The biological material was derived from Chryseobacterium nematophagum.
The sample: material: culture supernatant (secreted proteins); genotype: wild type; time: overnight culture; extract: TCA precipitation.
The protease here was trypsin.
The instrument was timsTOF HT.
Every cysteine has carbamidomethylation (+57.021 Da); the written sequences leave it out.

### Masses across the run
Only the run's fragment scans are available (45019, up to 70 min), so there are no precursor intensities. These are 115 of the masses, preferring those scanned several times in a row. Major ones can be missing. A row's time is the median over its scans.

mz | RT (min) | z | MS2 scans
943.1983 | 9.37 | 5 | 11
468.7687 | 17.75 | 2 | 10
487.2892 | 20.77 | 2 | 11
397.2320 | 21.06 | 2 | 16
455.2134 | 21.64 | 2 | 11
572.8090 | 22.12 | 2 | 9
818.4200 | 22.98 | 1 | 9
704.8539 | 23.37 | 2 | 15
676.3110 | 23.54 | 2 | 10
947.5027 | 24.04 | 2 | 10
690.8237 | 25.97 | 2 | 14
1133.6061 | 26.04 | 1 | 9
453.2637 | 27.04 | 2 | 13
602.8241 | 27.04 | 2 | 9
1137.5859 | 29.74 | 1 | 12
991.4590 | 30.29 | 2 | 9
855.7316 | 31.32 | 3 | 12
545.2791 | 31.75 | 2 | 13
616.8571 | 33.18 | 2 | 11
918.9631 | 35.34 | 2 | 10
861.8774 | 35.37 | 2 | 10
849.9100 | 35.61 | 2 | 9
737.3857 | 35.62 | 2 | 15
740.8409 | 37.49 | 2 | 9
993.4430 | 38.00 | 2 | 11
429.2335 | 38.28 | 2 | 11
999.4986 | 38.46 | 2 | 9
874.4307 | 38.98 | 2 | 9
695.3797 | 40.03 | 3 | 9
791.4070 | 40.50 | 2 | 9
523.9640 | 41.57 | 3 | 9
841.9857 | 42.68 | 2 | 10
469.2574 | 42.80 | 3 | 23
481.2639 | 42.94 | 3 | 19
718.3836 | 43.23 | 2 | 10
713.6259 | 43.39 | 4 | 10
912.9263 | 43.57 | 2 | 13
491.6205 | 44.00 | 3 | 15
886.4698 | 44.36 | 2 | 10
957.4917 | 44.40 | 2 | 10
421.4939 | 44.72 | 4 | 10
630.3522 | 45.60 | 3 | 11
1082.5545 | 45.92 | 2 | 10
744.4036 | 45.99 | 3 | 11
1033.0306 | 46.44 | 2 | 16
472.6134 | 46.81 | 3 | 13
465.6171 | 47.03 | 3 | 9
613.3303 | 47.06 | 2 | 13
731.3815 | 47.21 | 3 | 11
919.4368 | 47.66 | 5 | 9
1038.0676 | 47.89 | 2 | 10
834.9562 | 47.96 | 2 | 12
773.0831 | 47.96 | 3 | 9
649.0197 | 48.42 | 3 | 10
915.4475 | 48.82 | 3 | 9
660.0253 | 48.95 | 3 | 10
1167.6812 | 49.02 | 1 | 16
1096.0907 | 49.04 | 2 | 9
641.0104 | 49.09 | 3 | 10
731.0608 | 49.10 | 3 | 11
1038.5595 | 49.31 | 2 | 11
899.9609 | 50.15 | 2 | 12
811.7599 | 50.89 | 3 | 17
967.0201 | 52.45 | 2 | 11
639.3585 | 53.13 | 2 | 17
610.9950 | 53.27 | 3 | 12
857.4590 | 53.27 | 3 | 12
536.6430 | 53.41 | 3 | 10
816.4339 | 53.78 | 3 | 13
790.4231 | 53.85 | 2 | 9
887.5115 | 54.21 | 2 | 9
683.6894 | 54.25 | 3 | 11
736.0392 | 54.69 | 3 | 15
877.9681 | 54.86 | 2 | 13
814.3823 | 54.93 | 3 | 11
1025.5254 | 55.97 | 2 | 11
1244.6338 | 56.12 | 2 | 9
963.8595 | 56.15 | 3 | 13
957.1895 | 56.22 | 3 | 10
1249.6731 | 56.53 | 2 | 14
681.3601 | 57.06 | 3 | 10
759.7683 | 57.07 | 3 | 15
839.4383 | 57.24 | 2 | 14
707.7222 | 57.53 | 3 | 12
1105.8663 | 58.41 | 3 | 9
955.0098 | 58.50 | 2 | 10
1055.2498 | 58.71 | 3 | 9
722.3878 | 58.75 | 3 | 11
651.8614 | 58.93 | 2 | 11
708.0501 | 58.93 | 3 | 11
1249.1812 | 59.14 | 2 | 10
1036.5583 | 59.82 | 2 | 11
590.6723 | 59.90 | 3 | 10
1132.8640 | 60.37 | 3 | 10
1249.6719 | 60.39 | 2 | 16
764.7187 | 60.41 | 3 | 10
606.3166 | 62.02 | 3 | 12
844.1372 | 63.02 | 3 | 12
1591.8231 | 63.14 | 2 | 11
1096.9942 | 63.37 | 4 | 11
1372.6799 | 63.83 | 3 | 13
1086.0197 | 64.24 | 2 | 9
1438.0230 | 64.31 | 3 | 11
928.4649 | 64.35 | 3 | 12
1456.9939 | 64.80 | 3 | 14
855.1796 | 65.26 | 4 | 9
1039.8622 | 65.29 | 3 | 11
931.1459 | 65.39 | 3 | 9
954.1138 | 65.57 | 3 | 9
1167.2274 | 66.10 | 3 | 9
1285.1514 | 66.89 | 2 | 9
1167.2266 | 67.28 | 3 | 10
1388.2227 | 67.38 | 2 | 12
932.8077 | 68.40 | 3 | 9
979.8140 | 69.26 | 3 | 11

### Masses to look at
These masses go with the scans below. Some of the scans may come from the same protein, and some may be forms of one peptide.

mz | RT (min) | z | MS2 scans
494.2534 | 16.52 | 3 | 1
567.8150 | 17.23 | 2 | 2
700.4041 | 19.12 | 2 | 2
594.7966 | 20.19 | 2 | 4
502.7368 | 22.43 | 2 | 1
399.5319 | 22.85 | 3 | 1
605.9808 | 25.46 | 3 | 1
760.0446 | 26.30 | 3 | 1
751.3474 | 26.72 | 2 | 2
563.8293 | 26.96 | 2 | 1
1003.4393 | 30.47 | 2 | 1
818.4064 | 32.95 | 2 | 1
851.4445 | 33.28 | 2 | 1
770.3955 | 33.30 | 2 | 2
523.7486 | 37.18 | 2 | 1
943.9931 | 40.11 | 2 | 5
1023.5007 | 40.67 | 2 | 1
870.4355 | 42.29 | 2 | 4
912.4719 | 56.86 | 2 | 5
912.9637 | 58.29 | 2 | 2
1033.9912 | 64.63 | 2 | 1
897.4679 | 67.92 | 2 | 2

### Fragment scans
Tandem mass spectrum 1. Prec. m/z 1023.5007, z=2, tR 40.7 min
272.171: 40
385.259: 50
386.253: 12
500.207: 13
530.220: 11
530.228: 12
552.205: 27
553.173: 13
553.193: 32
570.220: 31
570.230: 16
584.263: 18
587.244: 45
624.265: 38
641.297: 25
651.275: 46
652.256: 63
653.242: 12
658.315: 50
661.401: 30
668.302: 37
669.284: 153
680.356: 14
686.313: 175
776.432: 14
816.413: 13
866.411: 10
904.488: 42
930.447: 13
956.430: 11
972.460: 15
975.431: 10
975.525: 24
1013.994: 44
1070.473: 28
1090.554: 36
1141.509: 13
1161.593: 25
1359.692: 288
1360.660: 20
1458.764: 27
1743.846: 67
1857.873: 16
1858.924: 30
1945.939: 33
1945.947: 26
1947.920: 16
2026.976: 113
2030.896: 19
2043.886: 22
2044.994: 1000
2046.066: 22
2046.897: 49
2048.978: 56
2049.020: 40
Peaks accounted for: -
Proposed peptide: none found
Seems to contain ions of: VSNNNGVPTADAGADYIIPR, 2+, precursor 1022.52. Ions: y2+ 272.171, y3+ 385.259, y5+ 661.401, y6+ 776.432, y8+ 904.488, y9+ 975.525, y10+ 1090.554, y11+ 1161.593, y13+ 1359.692, y14+ 1458.764

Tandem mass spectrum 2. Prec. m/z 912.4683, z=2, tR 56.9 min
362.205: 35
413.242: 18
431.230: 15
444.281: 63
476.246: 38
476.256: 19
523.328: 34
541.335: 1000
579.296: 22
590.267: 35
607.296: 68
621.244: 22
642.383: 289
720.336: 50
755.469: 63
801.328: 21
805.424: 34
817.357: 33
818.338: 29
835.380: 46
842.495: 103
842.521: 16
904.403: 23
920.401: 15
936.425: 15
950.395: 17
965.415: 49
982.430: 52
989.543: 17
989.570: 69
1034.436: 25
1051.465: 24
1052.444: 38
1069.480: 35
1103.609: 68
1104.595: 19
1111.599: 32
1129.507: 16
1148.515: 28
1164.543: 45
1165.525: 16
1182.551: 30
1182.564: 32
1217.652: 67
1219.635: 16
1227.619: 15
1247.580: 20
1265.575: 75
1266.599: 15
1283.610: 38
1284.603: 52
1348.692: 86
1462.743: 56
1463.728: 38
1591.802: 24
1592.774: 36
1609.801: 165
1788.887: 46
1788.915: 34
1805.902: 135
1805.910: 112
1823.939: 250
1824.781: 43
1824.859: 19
Peaks accounted for: y4+ 444.281, y5+ +P 541.335, y6+ +T 642.383, y7+ +I 755.469, y8+ +S 842.495, y9+ +F 989.570, y10+ +N 1103.609, y11+ +N 1217.652, y12+ +M 1348.692, y13+ +N 1462.743, y14+ +F 1609.801, b3+ +TLF 362.205, b4+ +N 476.246, b5+ +M 607.296, b7+ +NN 835.380, b9+ +FS 1069.480, b10+ +I 1182.564, b11+ +T 1283.610, y5-H2O+ 523.328, y8-NH3++ 413.242, y14-H2O+ 1591.802, y14-NH3+ 1592.774, b5-NH3+ 590.267, b7-H2O+ 817.357, b7-NH3+ 818.338, b8-NH3+ 965.415, b9-H2O+ 1051.465, b9-NH3+ 1052.444, b10-H2O+ 1164.543, b10-NH3+ 1165.525, b11-NH3+ 1266.599, a5+ 579.296, parent+ 1823.939, b11+ isotope 1284.603
Proposed peptide: TLFNMNNFSITPPLSK
Conf.: 0.99
Source protein: OmpA family protein (D1632_04170, A0A3M7LHT4)

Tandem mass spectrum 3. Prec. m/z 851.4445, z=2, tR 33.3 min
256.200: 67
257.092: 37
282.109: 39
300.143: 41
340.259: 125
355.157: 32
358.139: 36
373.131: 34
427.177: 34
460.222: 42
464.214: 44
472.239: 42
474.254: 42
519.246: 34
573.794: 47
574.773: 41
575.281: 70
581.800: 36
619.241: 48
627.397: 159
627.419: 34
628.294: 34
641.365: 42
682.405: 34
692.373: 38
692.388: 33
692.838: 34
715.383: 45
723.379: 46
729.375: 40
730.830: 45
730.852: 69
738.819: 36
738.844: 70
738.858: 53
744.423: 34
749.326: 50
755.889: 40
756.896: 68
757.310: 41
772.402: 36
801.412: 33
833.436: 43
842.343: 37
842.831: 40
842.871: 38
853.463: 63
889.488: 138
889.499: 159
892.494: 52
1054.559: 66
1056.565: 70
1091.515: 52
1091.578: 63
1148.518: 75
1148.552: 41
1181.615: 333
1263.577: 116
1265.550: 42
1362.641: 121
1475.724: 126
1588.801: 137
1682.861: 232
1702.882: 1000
Peaks accounted for: y4+ 519.246, y10+ 1148.552, y10++ 574.773, y11+ +D 1263.577, y12+ +V 1362.641, y13+ +L 1475.724, y14+ +I 1588.801, b3+ +LIL 340.259, y13-H2O++ 729.375
Proposed peptide: LILVDCGLGNKQDEK
Conf.: 0.90
Source protein: MBL fold metallo-hydrolase (D1631_17405, A0A3M7TKA9)

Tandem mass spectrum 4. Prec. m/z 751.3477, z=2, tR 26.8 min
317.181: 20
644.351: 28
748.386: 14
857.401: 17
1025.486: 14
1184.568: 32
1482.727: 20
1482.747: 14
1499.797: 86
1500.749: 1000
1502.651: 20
Peaks accounted for: y7+ 748.386, y9+ +NY 1025.486
Proposed peptide: EM(+15.99)TVNYADNTSLK
Conf.: 0.60
Source protein: Lipocalin-like domain-containing protein (D1632_09260, A0A3M7LE70), if the peptide is right

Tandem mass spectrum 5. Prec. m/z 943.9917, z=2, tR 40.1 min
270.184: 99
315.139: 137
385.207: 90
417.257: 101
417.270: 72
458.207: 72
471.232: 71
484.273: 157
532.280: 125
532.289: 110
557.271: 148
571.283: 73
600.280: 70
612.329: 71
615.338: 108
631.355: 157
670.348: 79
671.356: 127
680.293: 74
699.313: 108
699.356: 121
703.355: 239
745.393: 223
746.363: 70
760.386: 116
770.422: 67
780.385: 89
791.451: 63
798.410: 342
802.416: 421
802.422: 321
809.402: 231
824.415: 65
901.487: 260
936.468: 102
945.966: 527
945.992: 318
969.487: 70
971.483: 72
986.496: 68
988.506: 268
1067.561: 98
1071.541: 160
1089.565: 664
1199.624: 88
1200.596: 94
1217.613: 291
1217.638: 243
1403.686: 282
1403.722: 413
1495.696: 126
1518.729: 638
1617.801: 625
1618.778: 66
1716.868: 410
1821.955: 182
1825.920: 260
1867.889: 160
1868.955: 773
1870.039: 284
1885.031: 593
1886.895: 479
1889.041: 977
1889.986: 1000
Peaks accounted for: y3+ +NKR 417.257, y4+ +D 532.280, y5+ +V 631.355, y6+ +N 745.393, y7+ +G 802.416, y8+ +V 901.487, y9+ +S 988.506, y10+ +T 1089.565, y11+ +Q 1217.613, y12+ +W 1403.686, y13+ +D 1518.729, y14+ +V 1617.801, y14++ 809.402, y15+ +V 1716.868, b3+ +GLV 270.184, b5+ +VD 484.273, b6+ +W 670.348, b7+ +Q 798.410, b9+ +TS 986.496, y9-NH3+ 971.483, y10-H2O+ 1071.541, y11-H2O+ 1199.624, y11-NH3+ 1200.596, b10-H2O+ 1067.561, a7+ 770.422
Proposed peptide: GLVVDWQTSVGNVDNKR
Conf.: 0.99
Source protein: OmpA family protein (D1632_04170, A0A3M7LHT4)

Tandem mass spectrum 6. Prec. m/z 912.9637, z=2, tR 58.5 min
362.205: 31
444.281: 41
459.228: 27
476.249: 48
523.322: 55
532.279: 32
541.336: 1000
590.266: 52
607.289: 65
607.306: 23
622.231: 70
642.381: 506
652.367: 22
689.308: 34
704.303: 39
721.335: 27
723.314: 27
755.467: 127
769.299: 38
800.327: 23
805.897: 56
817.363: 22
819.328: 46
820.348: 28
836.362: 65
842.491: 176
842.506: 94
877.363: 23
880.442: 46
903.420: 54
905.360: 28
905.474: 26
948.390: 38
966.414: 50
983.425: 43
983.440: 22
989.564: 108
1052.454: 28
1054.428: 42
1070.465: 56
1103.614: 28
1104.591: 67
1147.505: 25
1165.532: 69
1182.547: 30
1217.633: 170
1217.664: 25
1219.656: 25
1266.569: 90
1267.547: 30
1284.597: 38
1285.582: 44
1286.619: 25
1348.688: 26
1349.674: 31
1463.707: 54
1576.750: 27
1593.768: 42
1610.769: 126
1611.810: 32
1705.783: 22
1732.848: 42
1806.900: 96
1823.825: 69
Against scan 2, this peptide measures about 0.99 Da heavier. Recurring here: scan 2's b4+, b5+, y4+, y5+, y6+, y7+, y8+ and y9+. Moved by the same mass: scan 2's b7+ to 836.362, b9+ to 1070.465, b11+ to 1284.597, y10+ to 1104.591, y12+ to 1349.674.
Peaks accounted for: y4+ 444.281, y5+ +P 541.336, y6+ +T 642.381, y7+ +I 755.467, y8+ +S 842.491, y9+ +F 989.564, y10+ +N(+0.98) 1104.591, y12+ +MN 1349.674, y13+ +N 1463.707, y14+ +F 1610.769, y14++ 805.897, b3+ +TLF 362.205, b4+ +N 476.249, b5+ +M 607.289, b6+ +N 721.335, b7+ +N(+0.98) 836.362, b8+ +F 983.425, b9+ +S 1070.465, b11+ +IT 1284.597, y5-H2O+ 523.322, y14-NH3+ 1593.768, b4-NH3+ 459.228, b5-NH3+ 590.266, b6-NH3+ 704.303, b7-NH3+ 819.328, b8-NH3+ 966.414, b9-H2O+ 1052.454, b10-H2O+ 1165.532, b11-H2O+ 1266.569, b11-NH3+ 1267.547
Proposed peptide: TLFNMNN(+0.98)FSITPPLSK
Conf.: 0.95
Source protein: OmpA family protein (D1632_04170, A0A3M7LHT4)

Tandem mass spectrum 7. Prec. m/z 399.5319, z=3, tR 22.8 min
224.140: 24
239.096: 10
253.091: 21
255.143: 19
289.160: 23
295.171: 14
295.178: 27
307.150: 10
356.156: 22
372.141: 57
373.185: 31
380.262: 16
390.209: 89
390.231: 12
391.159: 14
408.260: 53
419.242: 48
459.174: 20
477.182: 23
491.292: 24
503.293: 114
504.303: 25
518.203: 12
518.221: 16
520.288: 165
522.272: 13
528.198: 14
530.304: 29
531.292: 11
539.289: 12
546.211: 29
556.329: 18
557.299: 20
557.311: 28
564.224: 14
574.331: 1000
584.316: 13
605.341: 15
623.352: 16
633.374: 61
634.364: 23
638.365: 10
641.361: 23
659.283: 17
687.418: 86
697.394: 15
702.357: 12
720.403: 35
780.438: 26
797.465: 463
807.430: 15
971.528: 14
Peaks accounted for: y3+ +FPR 419.242, y4+ +T 520.288, y5+ +L 633.374, y6+ +S 720.403, y7+ +S 807.430, b2+ +HD 253.091, b4+ +HS 477.182, b4++ 239.096, b5+ +S 564.224, y2-NH3+ 255.143, b3-H2O+ 372.141, b4-H2O+ 459.174, b5-H2O+ 546.211, b6-H2O+ 659.283
Proposed peptide: HDHSSLTFPR
Conf.: 0.99
Source protein: OmpA family protein (D1632_04170, A0A3M7LHT4)

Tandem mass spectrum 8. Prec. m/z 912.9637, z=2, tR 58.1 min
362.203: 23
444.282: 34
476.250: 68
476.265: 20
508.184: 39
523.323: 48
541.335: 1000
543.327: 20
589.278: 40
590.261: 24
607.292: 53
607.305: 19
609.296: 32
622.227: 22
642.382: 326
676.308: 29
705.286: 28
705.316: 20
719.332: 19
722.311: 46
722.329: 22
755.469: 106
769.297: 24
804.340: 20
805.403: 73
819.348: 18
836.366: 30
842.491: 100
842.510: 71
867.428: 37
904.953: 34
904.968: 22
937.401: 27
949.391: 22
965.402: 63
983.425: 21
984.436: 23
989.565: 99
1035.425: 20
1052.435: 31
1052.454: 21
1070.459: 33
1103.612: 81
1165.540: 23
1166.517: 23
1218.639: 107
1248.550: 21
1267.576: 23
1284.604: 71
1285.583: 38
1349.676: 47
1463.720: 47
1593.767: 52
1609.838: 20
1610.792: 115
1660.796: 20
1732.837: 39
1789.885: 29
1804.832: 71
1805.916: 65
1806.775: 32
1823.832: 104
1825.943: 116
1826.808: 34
Same precursor as scan 6 and at about the same time. A modification may sit on another residue here, which would move the fragments between the two sites. Recurring here: that scan's y5+, y6+, y7+, y8+, y9+, y12+, y13+ and y14+.
Peaks accounted for: y4+ 444.282, y5+ +P 541.335, y6+ +T 642.382, y7+ +I 755.469, y8+ +S 842.491, y9+ +F 989.565, y10+ +N 1103.612, y11+ +N(+0.98) 1218.639, y12+ +M 1349.676, y13+ +N 1463.720, y14+ +F 1610.792, b3+ +TLF 362.203, b4+ +N 476.250, b5+ +M 607.292, b6+ +N(+0.98) 722.311, b7+ +N 836.366, b8+ +F 983.425, b9+ +S 1070.459, b11+ +IT 1284.604, y5-H2O+ 523.323, y14-NH3+ 1593.767, b5-H2O+ 589.278, b5-NH3+ 590.261, b6-NH3+ 705.286, b9-H2O+ 1052.454, b10-H2O+ 1165.540, b10-NH3+ 1166.517, b11-NH3+ 1267.576, b15-H2O+ 1660.796, internal FNMN(+0.98) 508.184, b8+ isotope 984.436
Proposed peptide: TLFNMN(+0.98)NFSITPPLSK
Conf.: 0.99
Source protein: OmpA family protein (D1632_04170, A0A3M7LHT4)

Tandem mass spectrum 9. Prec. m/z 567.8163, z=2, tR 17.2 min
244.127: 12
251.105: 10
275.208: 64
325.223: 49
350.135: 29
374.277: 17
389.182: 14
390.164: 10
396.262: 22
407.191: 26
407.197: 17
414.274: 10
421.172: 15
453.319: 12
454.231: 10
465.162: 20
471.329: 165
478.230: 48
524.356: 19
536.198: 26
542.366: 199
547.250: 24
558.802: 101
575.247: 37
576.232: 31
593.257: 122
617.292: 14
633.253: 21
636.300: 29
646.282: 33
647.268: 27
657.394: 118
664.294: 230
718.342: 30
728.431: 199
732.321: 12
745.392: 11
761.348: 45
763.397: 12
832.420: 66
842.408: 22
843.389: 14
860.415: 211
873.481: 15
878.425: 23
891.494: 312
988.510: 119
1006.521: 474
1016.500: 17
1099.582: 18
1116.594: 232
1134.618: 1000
Peaks accounted for: y2+ +KK 275.208, y3+ +V 374.277, y4+ +P 471.329, y5+ +A 542.366, y6+ +D 657.394, y7+ +A 728.431, y8+ +Y 891.494, y9+ +D 1006.521, b2+ +KD 244.127, b3+ +Y 407.191, b4+ +A 478.230, b5+ +D 593.257, b6+ +A 664.294, b7+ +P 761.348, b8+ +V 860.415, b9+ +K 988.510, y4-H2O+ 453.319, y8-H2O+ 873.481, b3-H2O+ 389.182, b3-NH3+ 390.164, b5-H2O+ 575.247, b5-NH3+ 576.232, b6-H2O+ 646.282, b6-NH3+ 647.268, b8-H2O+ 842.408, b8-NH3+ 843.389, a6+ 636.300, a8+ 832.420, parent-H2O++ 558.802, parent+ 1134.618, internal PVK 325.223, internal DYA 350.135, internal APVK 396.262, internal YADA 421.172, internal DYAD 465.162
Proposed peptide: KDYADAPVKK
Conf.: 0.99
Source protein: OmpA family protein (D1632_04170, A0A3M7LHT4)

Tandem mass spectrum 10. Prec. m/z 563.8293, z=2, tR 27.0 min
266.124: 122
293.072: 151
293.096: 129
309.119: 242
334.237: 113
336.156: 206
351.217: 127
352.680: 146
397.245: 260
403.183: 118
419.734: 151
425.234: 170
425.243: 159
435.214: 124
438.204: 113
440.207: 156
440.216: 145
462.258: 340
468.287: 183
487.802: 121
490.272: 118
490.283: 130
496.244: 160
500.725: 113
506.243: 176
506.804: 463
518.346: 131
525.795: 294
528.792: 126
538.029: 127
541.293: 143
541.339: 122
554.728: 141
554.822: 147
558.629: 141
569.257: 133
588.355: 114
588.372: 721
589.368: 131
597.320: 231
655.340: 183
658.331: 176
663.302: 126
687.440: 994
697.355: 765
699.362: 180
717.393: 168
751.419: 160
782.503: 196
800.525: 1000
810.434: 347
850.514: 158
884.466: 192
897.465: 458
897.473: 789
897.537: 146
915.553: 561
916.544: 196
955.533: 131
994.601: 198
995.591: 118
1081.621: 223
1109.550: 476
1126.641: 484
Peaks accounted for: y5+ 588.372, y6+ +V 687.440, y7+ +L 800.525, y8+ +D 915.553, y9++ +P 506.804, b4+ 440.216, y8-H2O+ 897.537, y9-H2O+ 994.601, b3-H2O+ 309.119, parent-H2O++ 554.822, parent+ 1126.641, internal PDLV 425.243
Proposed peptide: NPDLVAEKLK
Conf.: 0.99
Source protein: SusC/RagA family TonB-linked outer membrane protein (D1632_16910, A0A3M7L7P7)

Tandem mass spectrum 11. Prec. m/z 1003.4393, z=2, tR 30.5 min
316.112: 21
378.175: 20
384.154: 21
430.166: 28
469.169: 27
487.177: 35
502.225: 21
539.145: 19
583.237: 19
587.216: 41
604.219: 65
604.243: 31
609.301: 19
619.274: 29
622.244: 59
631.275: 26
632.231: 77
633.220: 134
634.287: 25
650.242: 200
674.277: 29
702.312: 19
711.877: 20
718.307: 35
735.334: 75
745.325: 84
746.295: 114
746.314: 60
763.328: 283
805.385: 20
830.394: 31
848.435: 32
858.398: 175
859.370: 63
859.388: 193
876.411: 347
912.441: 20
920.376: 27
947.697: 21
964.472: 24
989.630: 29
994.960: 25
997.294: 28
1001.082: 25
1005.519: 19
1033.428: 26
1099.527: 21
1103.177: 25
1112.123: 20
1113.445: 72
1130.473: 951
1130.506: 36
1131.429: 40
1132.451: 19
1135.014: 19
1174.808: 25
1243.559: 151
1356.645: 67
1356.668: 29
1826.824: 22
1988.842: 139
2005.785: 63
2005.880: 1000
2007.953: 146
Peaks accounted for: y6+ 619.274, y10+ 1033.428, y11+ +P 1130.473, y12+ +I 1243.559, y13+ +I 1356.645, b3+ +EDA 316.112, b5+ +NG 487.177, b6+ +Y 650.242, b7+ +I 763.328, b8+ +I 876.411, y11-NH3+ 1113.445, b5-H2O+ 469.169, b6-H2O+ 632.231, b6-NH3+ 633.220, b7-H2O+ 745.325, b7-NH3+ 746.295, b8-H2O+ 858.398, b8-NH3+ 859.388, a6+ 622.244, a7+ 735.334, parent+ 2005.880
Proposed peptide: EDANGYIIPNGENGDENGK
Conf.: 0.90
Source protein: OmpA family protein (D1632_04170, A0A3M7LHT4)

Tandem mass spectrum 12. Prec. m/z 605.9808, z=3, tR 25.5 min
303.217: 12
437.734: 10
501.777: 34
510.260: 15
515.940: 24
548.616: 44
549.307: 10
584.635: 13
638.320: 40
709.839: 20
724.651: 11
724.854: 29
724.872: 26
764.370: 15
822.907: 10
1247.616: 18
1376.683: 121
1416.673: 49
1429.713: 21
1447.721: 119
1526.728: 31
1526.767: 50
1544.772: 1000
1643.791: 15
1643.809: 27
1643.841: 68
Peaks accounted for: y2+ +RK 303.217, y8++ 501.777, y11++ +ASD 638.320, y12+ +T 1376.683, y13+ +A 1447.721, y14+ +P 1544.772, y15+ +V 1643.841, y15+++ 548.616, y13-H2O+ 1429.713, y14-H2O+ 1526.767, y14-NH3++ 764.370
Proposed peptide: ATVPATASDAERQ(+0.98)VDRK
Conf.: 0.40
Source protein: OmpA family protein (D1632_04170, A0A3M7LHT4), if the peptide is right

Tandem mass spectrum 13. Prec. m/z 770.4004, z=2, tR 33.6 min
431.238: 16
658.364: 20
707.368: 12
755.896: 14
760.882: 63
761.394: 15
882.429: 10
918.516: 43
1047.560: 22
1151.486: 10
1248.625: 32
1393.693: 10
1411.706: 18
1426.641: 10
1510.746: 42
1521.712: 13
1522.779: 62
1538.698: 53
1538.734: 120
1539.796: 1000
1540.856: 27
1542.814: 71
Peaks accounted for: y5+ 431.238, y7+ +NI 658.364, y9+ +FL 918.516, y10+ +E 1047.560, y12+ +SN 1248.625, y13+ +Y 1411.706, b7+ 882.429, y13-H2O+ 1393.693, parent-H2O++ 761.394, parent+ 1539.796
Proposed peptide: KYSNEFLNIGAGAR
Conf.: 0.90
Source protein: PorV/PorQ family protein (D1631_04900, A0A3M7LFF3)

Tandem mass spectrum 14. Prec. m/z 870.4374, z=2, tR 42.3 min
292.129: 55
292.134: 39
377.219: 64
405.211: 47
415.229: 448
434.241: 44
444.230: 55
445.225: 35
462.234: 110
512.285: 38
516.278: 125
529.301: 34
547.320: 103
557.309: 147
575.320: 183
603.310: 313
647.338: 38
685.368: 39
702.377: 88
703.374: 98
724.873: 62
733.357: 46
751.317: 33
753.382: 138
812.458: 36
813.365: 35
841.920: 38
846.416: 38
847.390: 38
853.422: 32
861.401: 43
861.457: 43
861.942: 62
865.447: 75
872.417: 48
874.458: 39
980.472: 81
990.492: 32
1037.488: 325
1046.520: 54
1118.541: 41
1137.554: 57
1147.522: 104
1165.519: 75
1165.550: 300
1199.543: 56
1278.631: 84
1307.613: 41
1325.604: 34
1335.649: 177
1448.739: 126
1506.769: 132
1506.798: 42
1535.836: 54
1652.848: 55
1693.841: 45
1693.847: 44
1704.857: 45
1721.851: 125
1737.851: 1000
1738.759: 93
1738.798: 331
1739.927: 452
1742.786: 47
Peaks accounted for: y4+ 415.229, y5+ +T 516.278, y6+ +S 603.310, y7+ +V 702.377, y8+ +Y 865.447, y9+ +D 980.472, y10+ +G 1037.488, y11+ +Q 1165.550, y12+ +I 1278.631, y13+ +G 1335.649, y14+ +L 1448.739, y14++ 724.873, y15++ +G 753.382, b3+ +SFG 292.129, b4+ +L 405.211, b5+ +G 462.234, b6+ +I 575.320, b7+ +Q 703.374, b11+ 1137.554, b5-H2O+ 444.230, b6-H2O+ 557.309, b7-H2O+ 685.368, b13-H2O+ 1307.613, a4+ 377.219, a5+ 434.241, a6+ 547.320
Proposed peptide: SFGLGIQGDYVSTPGNK
Conf.: 0.99
Source protein: OmpA family protein (D1632_04170, A0A3M7LHT4)

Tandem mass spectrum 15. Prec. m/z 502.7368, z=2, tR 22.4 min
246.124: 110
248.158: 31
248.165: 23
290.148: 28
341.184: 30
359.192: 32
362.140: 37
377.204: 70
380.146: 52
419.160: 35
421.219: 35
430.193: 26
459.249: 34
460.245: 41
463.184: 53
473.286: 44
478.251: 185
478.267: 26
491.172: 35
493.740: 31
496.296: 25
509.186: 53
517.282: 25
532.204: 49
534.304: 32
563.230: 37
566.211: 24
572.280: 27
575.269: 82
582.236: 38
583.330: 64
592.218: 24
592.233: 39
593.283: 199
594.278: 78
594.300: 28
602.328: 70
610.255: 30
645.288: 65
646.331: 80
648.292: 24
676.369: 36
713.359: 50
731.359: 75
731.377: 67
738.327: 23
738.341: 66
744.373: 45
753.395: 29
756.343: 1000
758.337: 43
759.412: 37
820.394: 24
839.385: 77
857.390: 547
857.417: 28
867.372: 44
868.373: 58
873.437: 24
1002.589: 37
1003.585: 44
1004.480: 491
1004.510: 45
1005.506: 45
Peaks accounted for: y2+ +TK 248.158, y3+ +E 377.204, y4+ +T 478.251, y5+ +D 593.283, y6+ +Y 756.343, y7+ +T 857.390, y3-H2O+ 359.192, y4-H2O+ 460.245, y5-H2O+ 575.269, y6-H2O+ 738.327, y7-H2O+ 839.385, b5-H2O+ 610.255, internal TYD 380.146, internal YDTE 509.186
Proposed peptide: FTYDTETK
Conf.: 0.99
Source protein: Lipocalin-like domain-containing protein (D1632_09260, A0A3M7LE70)

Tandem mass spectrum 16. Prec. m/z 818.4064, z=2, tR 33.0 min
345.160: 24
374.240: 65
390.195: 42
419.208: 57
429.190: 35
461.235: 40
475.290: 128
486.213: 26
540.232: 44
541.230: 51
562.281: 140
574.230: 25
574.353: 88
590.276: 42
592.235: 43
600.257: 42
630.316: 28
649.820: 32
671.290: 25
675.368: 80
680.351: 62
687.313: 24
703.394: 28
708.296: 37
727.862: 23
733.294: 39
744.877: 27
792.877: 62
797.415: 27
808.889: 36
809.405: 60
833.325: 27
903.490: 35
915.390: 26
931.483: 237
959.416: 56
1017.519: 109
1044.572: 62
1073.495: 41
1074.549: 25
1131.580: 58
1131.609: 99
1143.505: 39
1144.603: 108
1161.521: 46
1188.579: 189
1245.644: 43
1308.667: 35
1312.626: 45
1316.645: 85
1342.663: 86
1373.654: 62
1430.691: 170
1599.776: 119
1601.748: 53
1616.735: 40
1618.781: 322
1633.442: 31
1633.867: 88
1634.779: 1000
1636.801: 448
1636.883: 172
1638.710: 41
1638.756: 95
Peaks accounted for: y3+ +NLK 374.240, y4+ +T 475.290, y5+ +V 574.353, y6+ +E 703.394, y8+ +NN 931.483, y9+ +L 1044.572, y10+ +S 1131.609, y11+ +N 1245.644, y12++ +N 680.351, y13++ +E 744.877, b5+ 592.235, b10+ 1161.521, y12-NH3+ 1342.663, b5-H2O+ 574.230, b6-H2O+ 687.313, b8-H2O+ 915.390, b10-H2O+ 1143.505, parent-H2O++ 809.405
Proposed peptide: FENNSLNNEVTNLK
Conf.: 0.99
Source protein: Uncharacterized protein (D1631_00955, A0A3M7TBB9)

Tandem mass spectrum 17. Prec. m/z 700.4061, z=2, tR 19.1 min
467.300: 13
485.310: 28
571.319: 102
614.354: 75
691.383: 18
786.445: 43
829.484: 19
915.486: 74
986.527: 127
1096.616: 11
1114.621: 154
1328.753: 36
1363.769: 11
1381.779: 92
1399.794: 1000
Peaks accounted for: y5+ 571.319, y7+ +SK 786.445, y8+ +E 915.486, y9+ +A 986.527, y10+ +K 1114.621, y12+ +TI 1328.753, b5+ 485.310, b6+ +E 614.354, b8+ +SK 829.484, y10-H2O+ 1096.616, b5-H2O+ 467.300, parent+ 1399.794
Proposed peptide: ATIKAESKPALDR
Conf.: 0.99
Source protein: OmpA family protein (D1632_04170, A0A3M7LHT4)

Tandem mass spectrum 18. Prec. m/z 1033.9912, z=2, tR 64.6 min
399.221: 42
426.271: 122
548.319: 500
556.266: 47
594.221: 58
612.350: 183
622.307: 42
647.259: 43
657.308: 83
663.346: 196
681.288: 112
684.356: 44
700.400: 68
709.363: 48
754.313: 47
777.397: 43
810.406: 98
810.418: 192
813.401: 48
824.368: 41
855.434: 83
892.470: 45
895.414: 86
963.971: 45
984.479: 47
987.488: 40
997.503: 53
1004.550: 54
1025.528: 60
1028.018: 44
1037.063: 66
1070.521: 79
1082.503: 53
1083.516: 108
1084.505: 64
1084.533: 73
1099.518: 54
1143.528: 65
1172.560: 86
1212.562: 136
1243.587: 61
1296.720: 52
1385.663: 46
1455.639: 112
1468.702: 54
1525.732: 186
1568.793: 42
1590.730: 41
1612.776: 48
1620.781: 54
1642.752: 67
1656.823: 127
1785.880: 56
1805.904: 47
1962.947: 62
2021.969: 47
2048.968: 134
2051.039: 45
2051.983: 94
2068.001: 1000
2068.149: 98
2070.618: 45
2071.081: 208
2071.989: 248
Peaks accounted for: y4+ 548.319, y5+ +D 663.346, y6+ +F 810.418, y8+ +SW 1083.516, y9+ +E 1212.562, y11+ +NE 1455.639, b5+ 426.271, b6+ +W 612.350, b8+ +NE 855.434, b9+ +E 984.479, b7-NH3+ 709.363
Proposed peptide: AAGLLWNEESWFDPYLR
Conf.: 0.90
Source protein: OmpA family protein (D1632_04170, A0A3M7LHT4)

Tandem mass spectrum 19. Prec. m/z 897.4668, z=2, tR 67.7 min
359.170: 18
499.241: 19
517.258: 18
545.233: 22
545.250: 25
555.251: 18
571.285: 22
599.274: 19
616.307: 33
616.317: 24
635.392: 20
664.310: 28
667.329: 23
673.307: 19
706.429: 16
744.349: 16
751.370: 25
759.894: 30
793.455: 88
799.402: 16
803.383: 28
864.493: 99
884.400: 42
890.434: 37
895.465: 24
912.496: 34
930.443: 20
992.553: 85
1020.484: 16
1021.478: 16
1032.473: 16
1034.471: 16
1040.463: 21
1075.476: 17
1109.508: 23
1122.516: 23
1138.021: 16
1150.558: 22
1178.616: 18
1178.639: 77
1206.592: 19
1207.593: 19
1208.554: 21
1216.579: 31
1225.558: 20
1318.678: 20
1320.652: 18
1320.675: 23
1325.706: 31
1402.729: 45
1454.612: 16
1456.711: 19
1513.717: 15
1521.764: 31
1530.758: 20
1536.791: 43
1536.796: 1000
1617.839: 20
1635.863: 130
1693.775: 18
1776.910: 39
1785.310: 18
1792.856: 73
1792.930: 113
Peaks accounted for: y5+ 635.392, y6+ +A 706.429, y7+ +S 793.455, y8+ +A 864.493, y9+ +Q 992.553, y10+ +W 1178.639, y11+ +F 1325.706, y13+ +PN 1536.796, y14+ +V 1635.863, b6+ 616.307, b8+ +WQ 930.443, y13-H2O++ 759.894, y14-H2O+ 1617.839, b6-NH3+ 599.274, internal PNF 359.170, internal PNFW 545.250, internal PNFWQ 673.307, internal PNFWQA 744.349
Proposed peptide: SAVPNFWQASASLLFR
Conf.: 0.99
Source protein: OmpA family protein (D1632_04170, A0A3M7LHT4)

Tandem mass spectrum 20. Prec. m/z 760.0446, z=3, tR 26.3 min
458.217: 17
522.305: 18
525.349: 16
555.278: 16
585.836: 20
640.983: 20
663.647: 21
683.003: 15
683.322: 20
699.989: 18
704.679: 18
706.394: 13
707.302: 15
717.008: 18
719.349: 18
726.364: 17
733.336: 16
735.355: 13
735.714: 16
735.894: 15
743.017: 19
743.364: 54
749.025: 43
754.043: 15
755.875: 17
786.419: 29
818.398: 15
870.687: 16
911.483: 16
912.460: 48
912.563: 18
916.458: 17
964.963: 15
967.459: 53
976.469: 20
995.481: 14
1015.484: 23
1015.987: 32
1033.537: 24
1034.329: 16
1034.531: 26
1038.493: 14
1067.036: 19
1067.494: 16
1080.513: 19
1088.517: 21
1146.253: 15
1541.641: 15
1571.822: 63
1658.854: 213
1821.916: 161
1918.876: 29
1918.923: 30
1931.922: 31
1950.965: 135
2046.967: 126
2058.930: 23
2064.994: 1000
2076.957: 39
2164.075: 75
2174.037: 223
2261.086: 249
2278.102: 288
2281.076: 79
Peaks accounted for: y4+ 525.349, y7+ +IHH 912.563, y9++ +EE 585.836, y11++ +QL 706.394, y12+ +C 1571.822, y12++ 786.419, y13+ +S 1658.854, y14+ +Y 1821.916, y15+ +E 1950.965, y16+ +N 2064.994, y17+ +V 2164.075, b6+ 707.302, y15-NH3++ 967.459, y16-H2O+ 2046.967, parent-H2O+++ 754.043
Proposed peptide: NVNEYSCQLEEIHHIHKK
Conf.: 0.99
Source protein: 4-hydroxy-tetrahydrodipicolinate reductase (dapB, A0A3M7L7R7)

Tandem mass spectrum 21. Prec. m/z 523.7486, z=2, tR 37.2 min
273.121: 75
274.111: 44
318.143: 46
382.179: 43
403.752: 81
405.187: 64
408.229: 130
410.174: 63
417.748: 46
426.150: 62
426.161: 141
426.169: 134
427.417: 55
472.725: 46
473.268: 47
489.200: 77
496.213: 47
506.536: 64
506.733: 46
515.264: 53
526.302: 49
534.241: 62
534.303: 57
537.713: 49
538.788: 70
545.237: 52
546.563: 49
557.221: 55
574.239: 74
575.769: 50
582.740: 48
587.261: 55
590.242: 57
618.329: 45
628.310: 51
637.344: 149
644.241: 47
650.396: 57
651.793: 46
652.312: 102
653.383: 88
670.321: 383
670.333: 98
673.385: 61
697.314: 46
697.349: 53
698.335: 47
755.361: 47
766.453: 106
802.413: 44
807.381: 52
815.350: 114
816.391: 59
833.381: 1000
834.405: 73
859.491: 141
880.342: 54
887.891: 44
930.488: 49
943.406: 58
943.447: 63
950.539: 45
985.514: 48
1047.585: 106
Peaks accounted for: y3+ +FNK 408.229, y5+ +FD 670.321, y6+ +Y 833.381, y5-H2O+ 652.312, internal FDF 410.174, internal YFD 426.169
Proposed peptide: NVYFDFNK
Conf.: 0.85
Source protein: OmpA family protein (D1632_04170, A0A3M7LHT4)

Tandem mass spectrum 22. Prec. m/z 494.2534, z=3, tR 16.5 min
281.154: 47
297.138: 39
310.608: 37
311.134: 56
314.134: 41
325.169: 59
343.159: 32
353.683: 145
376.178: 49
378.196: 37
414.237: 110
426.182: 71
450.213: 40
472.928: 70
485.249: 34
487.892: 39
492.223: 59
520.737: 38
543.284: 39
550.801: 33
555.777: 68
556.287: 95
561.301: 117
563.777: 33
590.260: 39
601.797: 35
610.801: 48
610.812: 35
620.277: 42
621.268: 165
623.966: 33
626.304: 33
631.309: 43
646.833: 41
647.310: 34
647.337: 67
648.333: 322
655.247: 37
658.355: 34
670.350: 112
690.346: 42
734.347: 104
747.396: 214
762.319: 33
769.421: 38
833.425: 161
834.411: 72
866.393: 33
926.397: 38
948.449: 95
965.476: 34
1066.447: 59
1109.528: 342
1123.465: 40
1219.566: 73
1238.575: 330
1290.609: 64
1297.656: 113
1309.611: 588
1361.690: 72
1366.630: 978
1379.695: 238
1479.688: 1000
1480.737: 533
Peaks accounted for: y3+ +DNK 376.178, y5+ +GK 561.301, y5++ 281.154, y6+ +S 648.333, y7+ +V 747.396, y11++ 646.833, y12+ +S 1379.695, y12++ 690.346, b4+ 492.223, b5+ +E 621.268, b5++ 311.134, b6+ +I 734.347, b7+ +V 833.425, b11++ 610.801, y5-H2O+ 543.284, y6-NH3+ 631.309, y12-H2O+ 1361.690, y12-CH4SO++ 658.355, b6-CH4SO+ 670.350, b7-CH4SO+ 769.421, b11-H2O++ 601.797, parent+ 1480.737
Proposed peptide: TSM(+15.99)REIVSGKDNK
Conf.: 0.99
Source protein: Lipocalin-like domain-containing protein (D1632_09260, A0A3M7LE70)

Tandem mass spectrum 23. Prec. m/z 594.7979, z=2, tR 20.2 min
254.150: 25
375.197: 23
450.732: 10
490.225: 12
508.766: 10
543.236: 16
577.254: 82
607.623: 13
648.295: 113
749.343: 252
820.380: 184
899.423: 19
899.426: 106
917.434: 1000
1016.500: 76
Peaks accounted for: y3+ +AER 375.197, y4+ +D 490.225, y5+ +S 577.254, y6+ +A 648.295, y7+ +T 749.343, y8+ +A 820.380, y9+ +P 917.434, y10+ +V 1016.500, y9-H2O+ 899.423, b3-H2O+ 254.150
Proposed peptide: ATVPATASDAER
Conf.: 0.99
Source protein: OmpA family protein (D1632_04170, A0A3M7LHT4)

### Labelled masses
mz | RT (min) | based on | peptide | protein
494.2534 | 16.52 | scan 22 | TSM(+15.99)REIVSGKDNK | Lipocalin-like domain-containing protein (A0A3M7LE70)
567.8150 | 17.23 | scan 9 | KDYADAPVKK | OmpA family protein (A0A3M7LHT4)
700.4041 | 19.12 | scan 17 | ATIKAESKPALDR | OmpA family protein (A0A3M7LHT4)
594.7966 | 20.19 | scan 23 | ATVPATASDAER | OmpA family protein (A0A3M7LHT4)
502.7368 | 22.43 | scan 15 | FTYDTETK | Lipocalin-like domain-containing protein (A0A3M7LE70)
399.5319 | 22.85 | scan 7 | HDHSSLTFPR | OmpA family protein (A0A3M7LHT4)
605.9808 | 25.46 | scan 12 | ATVPATASDAERQ(+0.98)VDRK (only a guess) | OmpA family protein (A0A3M7LHT4), if the peptide is right
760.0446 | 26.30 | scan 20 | NVNEYSCQLEEIHHIHKK | dapB
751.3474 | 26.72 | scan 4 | EM(+15.99)TVNYADNTSLK (uncertain) | Lipocalin-like domain-containing protein (A0A3M7LE70), if the peptide is right
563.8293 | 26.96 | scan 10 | NPDLVAEKLK | SusC/RagA family TonB-linked outer membrane protein (A0A3M7L7P7)
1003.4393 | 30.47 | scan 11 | EDANGYIIPNGENGDENGK | OmpA family protein (A0A3M7LHT4)
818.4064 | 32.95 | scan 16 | FENNSLNNEVTNLK | Uncharacterized protein (A0A3M7TBB9)
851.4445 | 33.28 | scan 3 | LILVDCGLGNKQDEK | MBL fold metallo-hydrolase (A0A3M7TKA9)
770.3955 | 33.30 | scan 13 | KYSNEFLNIGAGAR | PorV/PorQ family protein (A0A3M7LFF3)
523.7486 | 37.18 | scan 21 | NVYFDFNK | OmpA family protein (A0A3M7LHT4)
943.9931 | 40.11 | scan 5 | GLVVDWQTSVGNVDNKR | OmpA family protein (A0A3M7LHT4)
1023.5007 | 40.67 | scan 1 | not assigned | -
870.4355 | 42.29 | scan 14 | SFGLGIQGDYVSTPGNK | OmpA family protein (A0A3M7LHT4)
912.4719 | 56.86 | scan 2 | TLFNMNNFSITPPLSK | OmpA family protein (A0A3M7LHT4)
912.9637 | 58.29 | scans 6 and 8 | TLFNMN(+0.98)NFSITPPLSK | OmpA family protein (A0A3M7LHT4)
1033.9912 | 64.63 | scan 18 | AAGLLWNEESWFDPYLR | OmpA family protein (A0A3M7LHT4)
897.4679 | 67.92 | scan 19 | SAVPNFWQASASLLFR | OmpA family protein (A0A3M7LHT4)

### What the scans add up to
- Scans 2, 5, 6, 7, 8, 9, 11, 14, 17, 18, 19, 21 and 23: 11 peptides of OmpA family protein (D1632_04170, A0A3M7LHT4). These scans cover residues 58-73, 83-99, 118-134, 142-170, 189-221, 353-373, 435-446 and 469-478 of its 497 residues. Scan 12 may belong here too.
- Scans 15 and 22: 2 peptides of Lipocalin-like domain-containing protein (D1632_09260, A0A3M7LE70). These scans cover residues 37-49 and 96-103 of its 153 residues. Scan 4 may belong here too.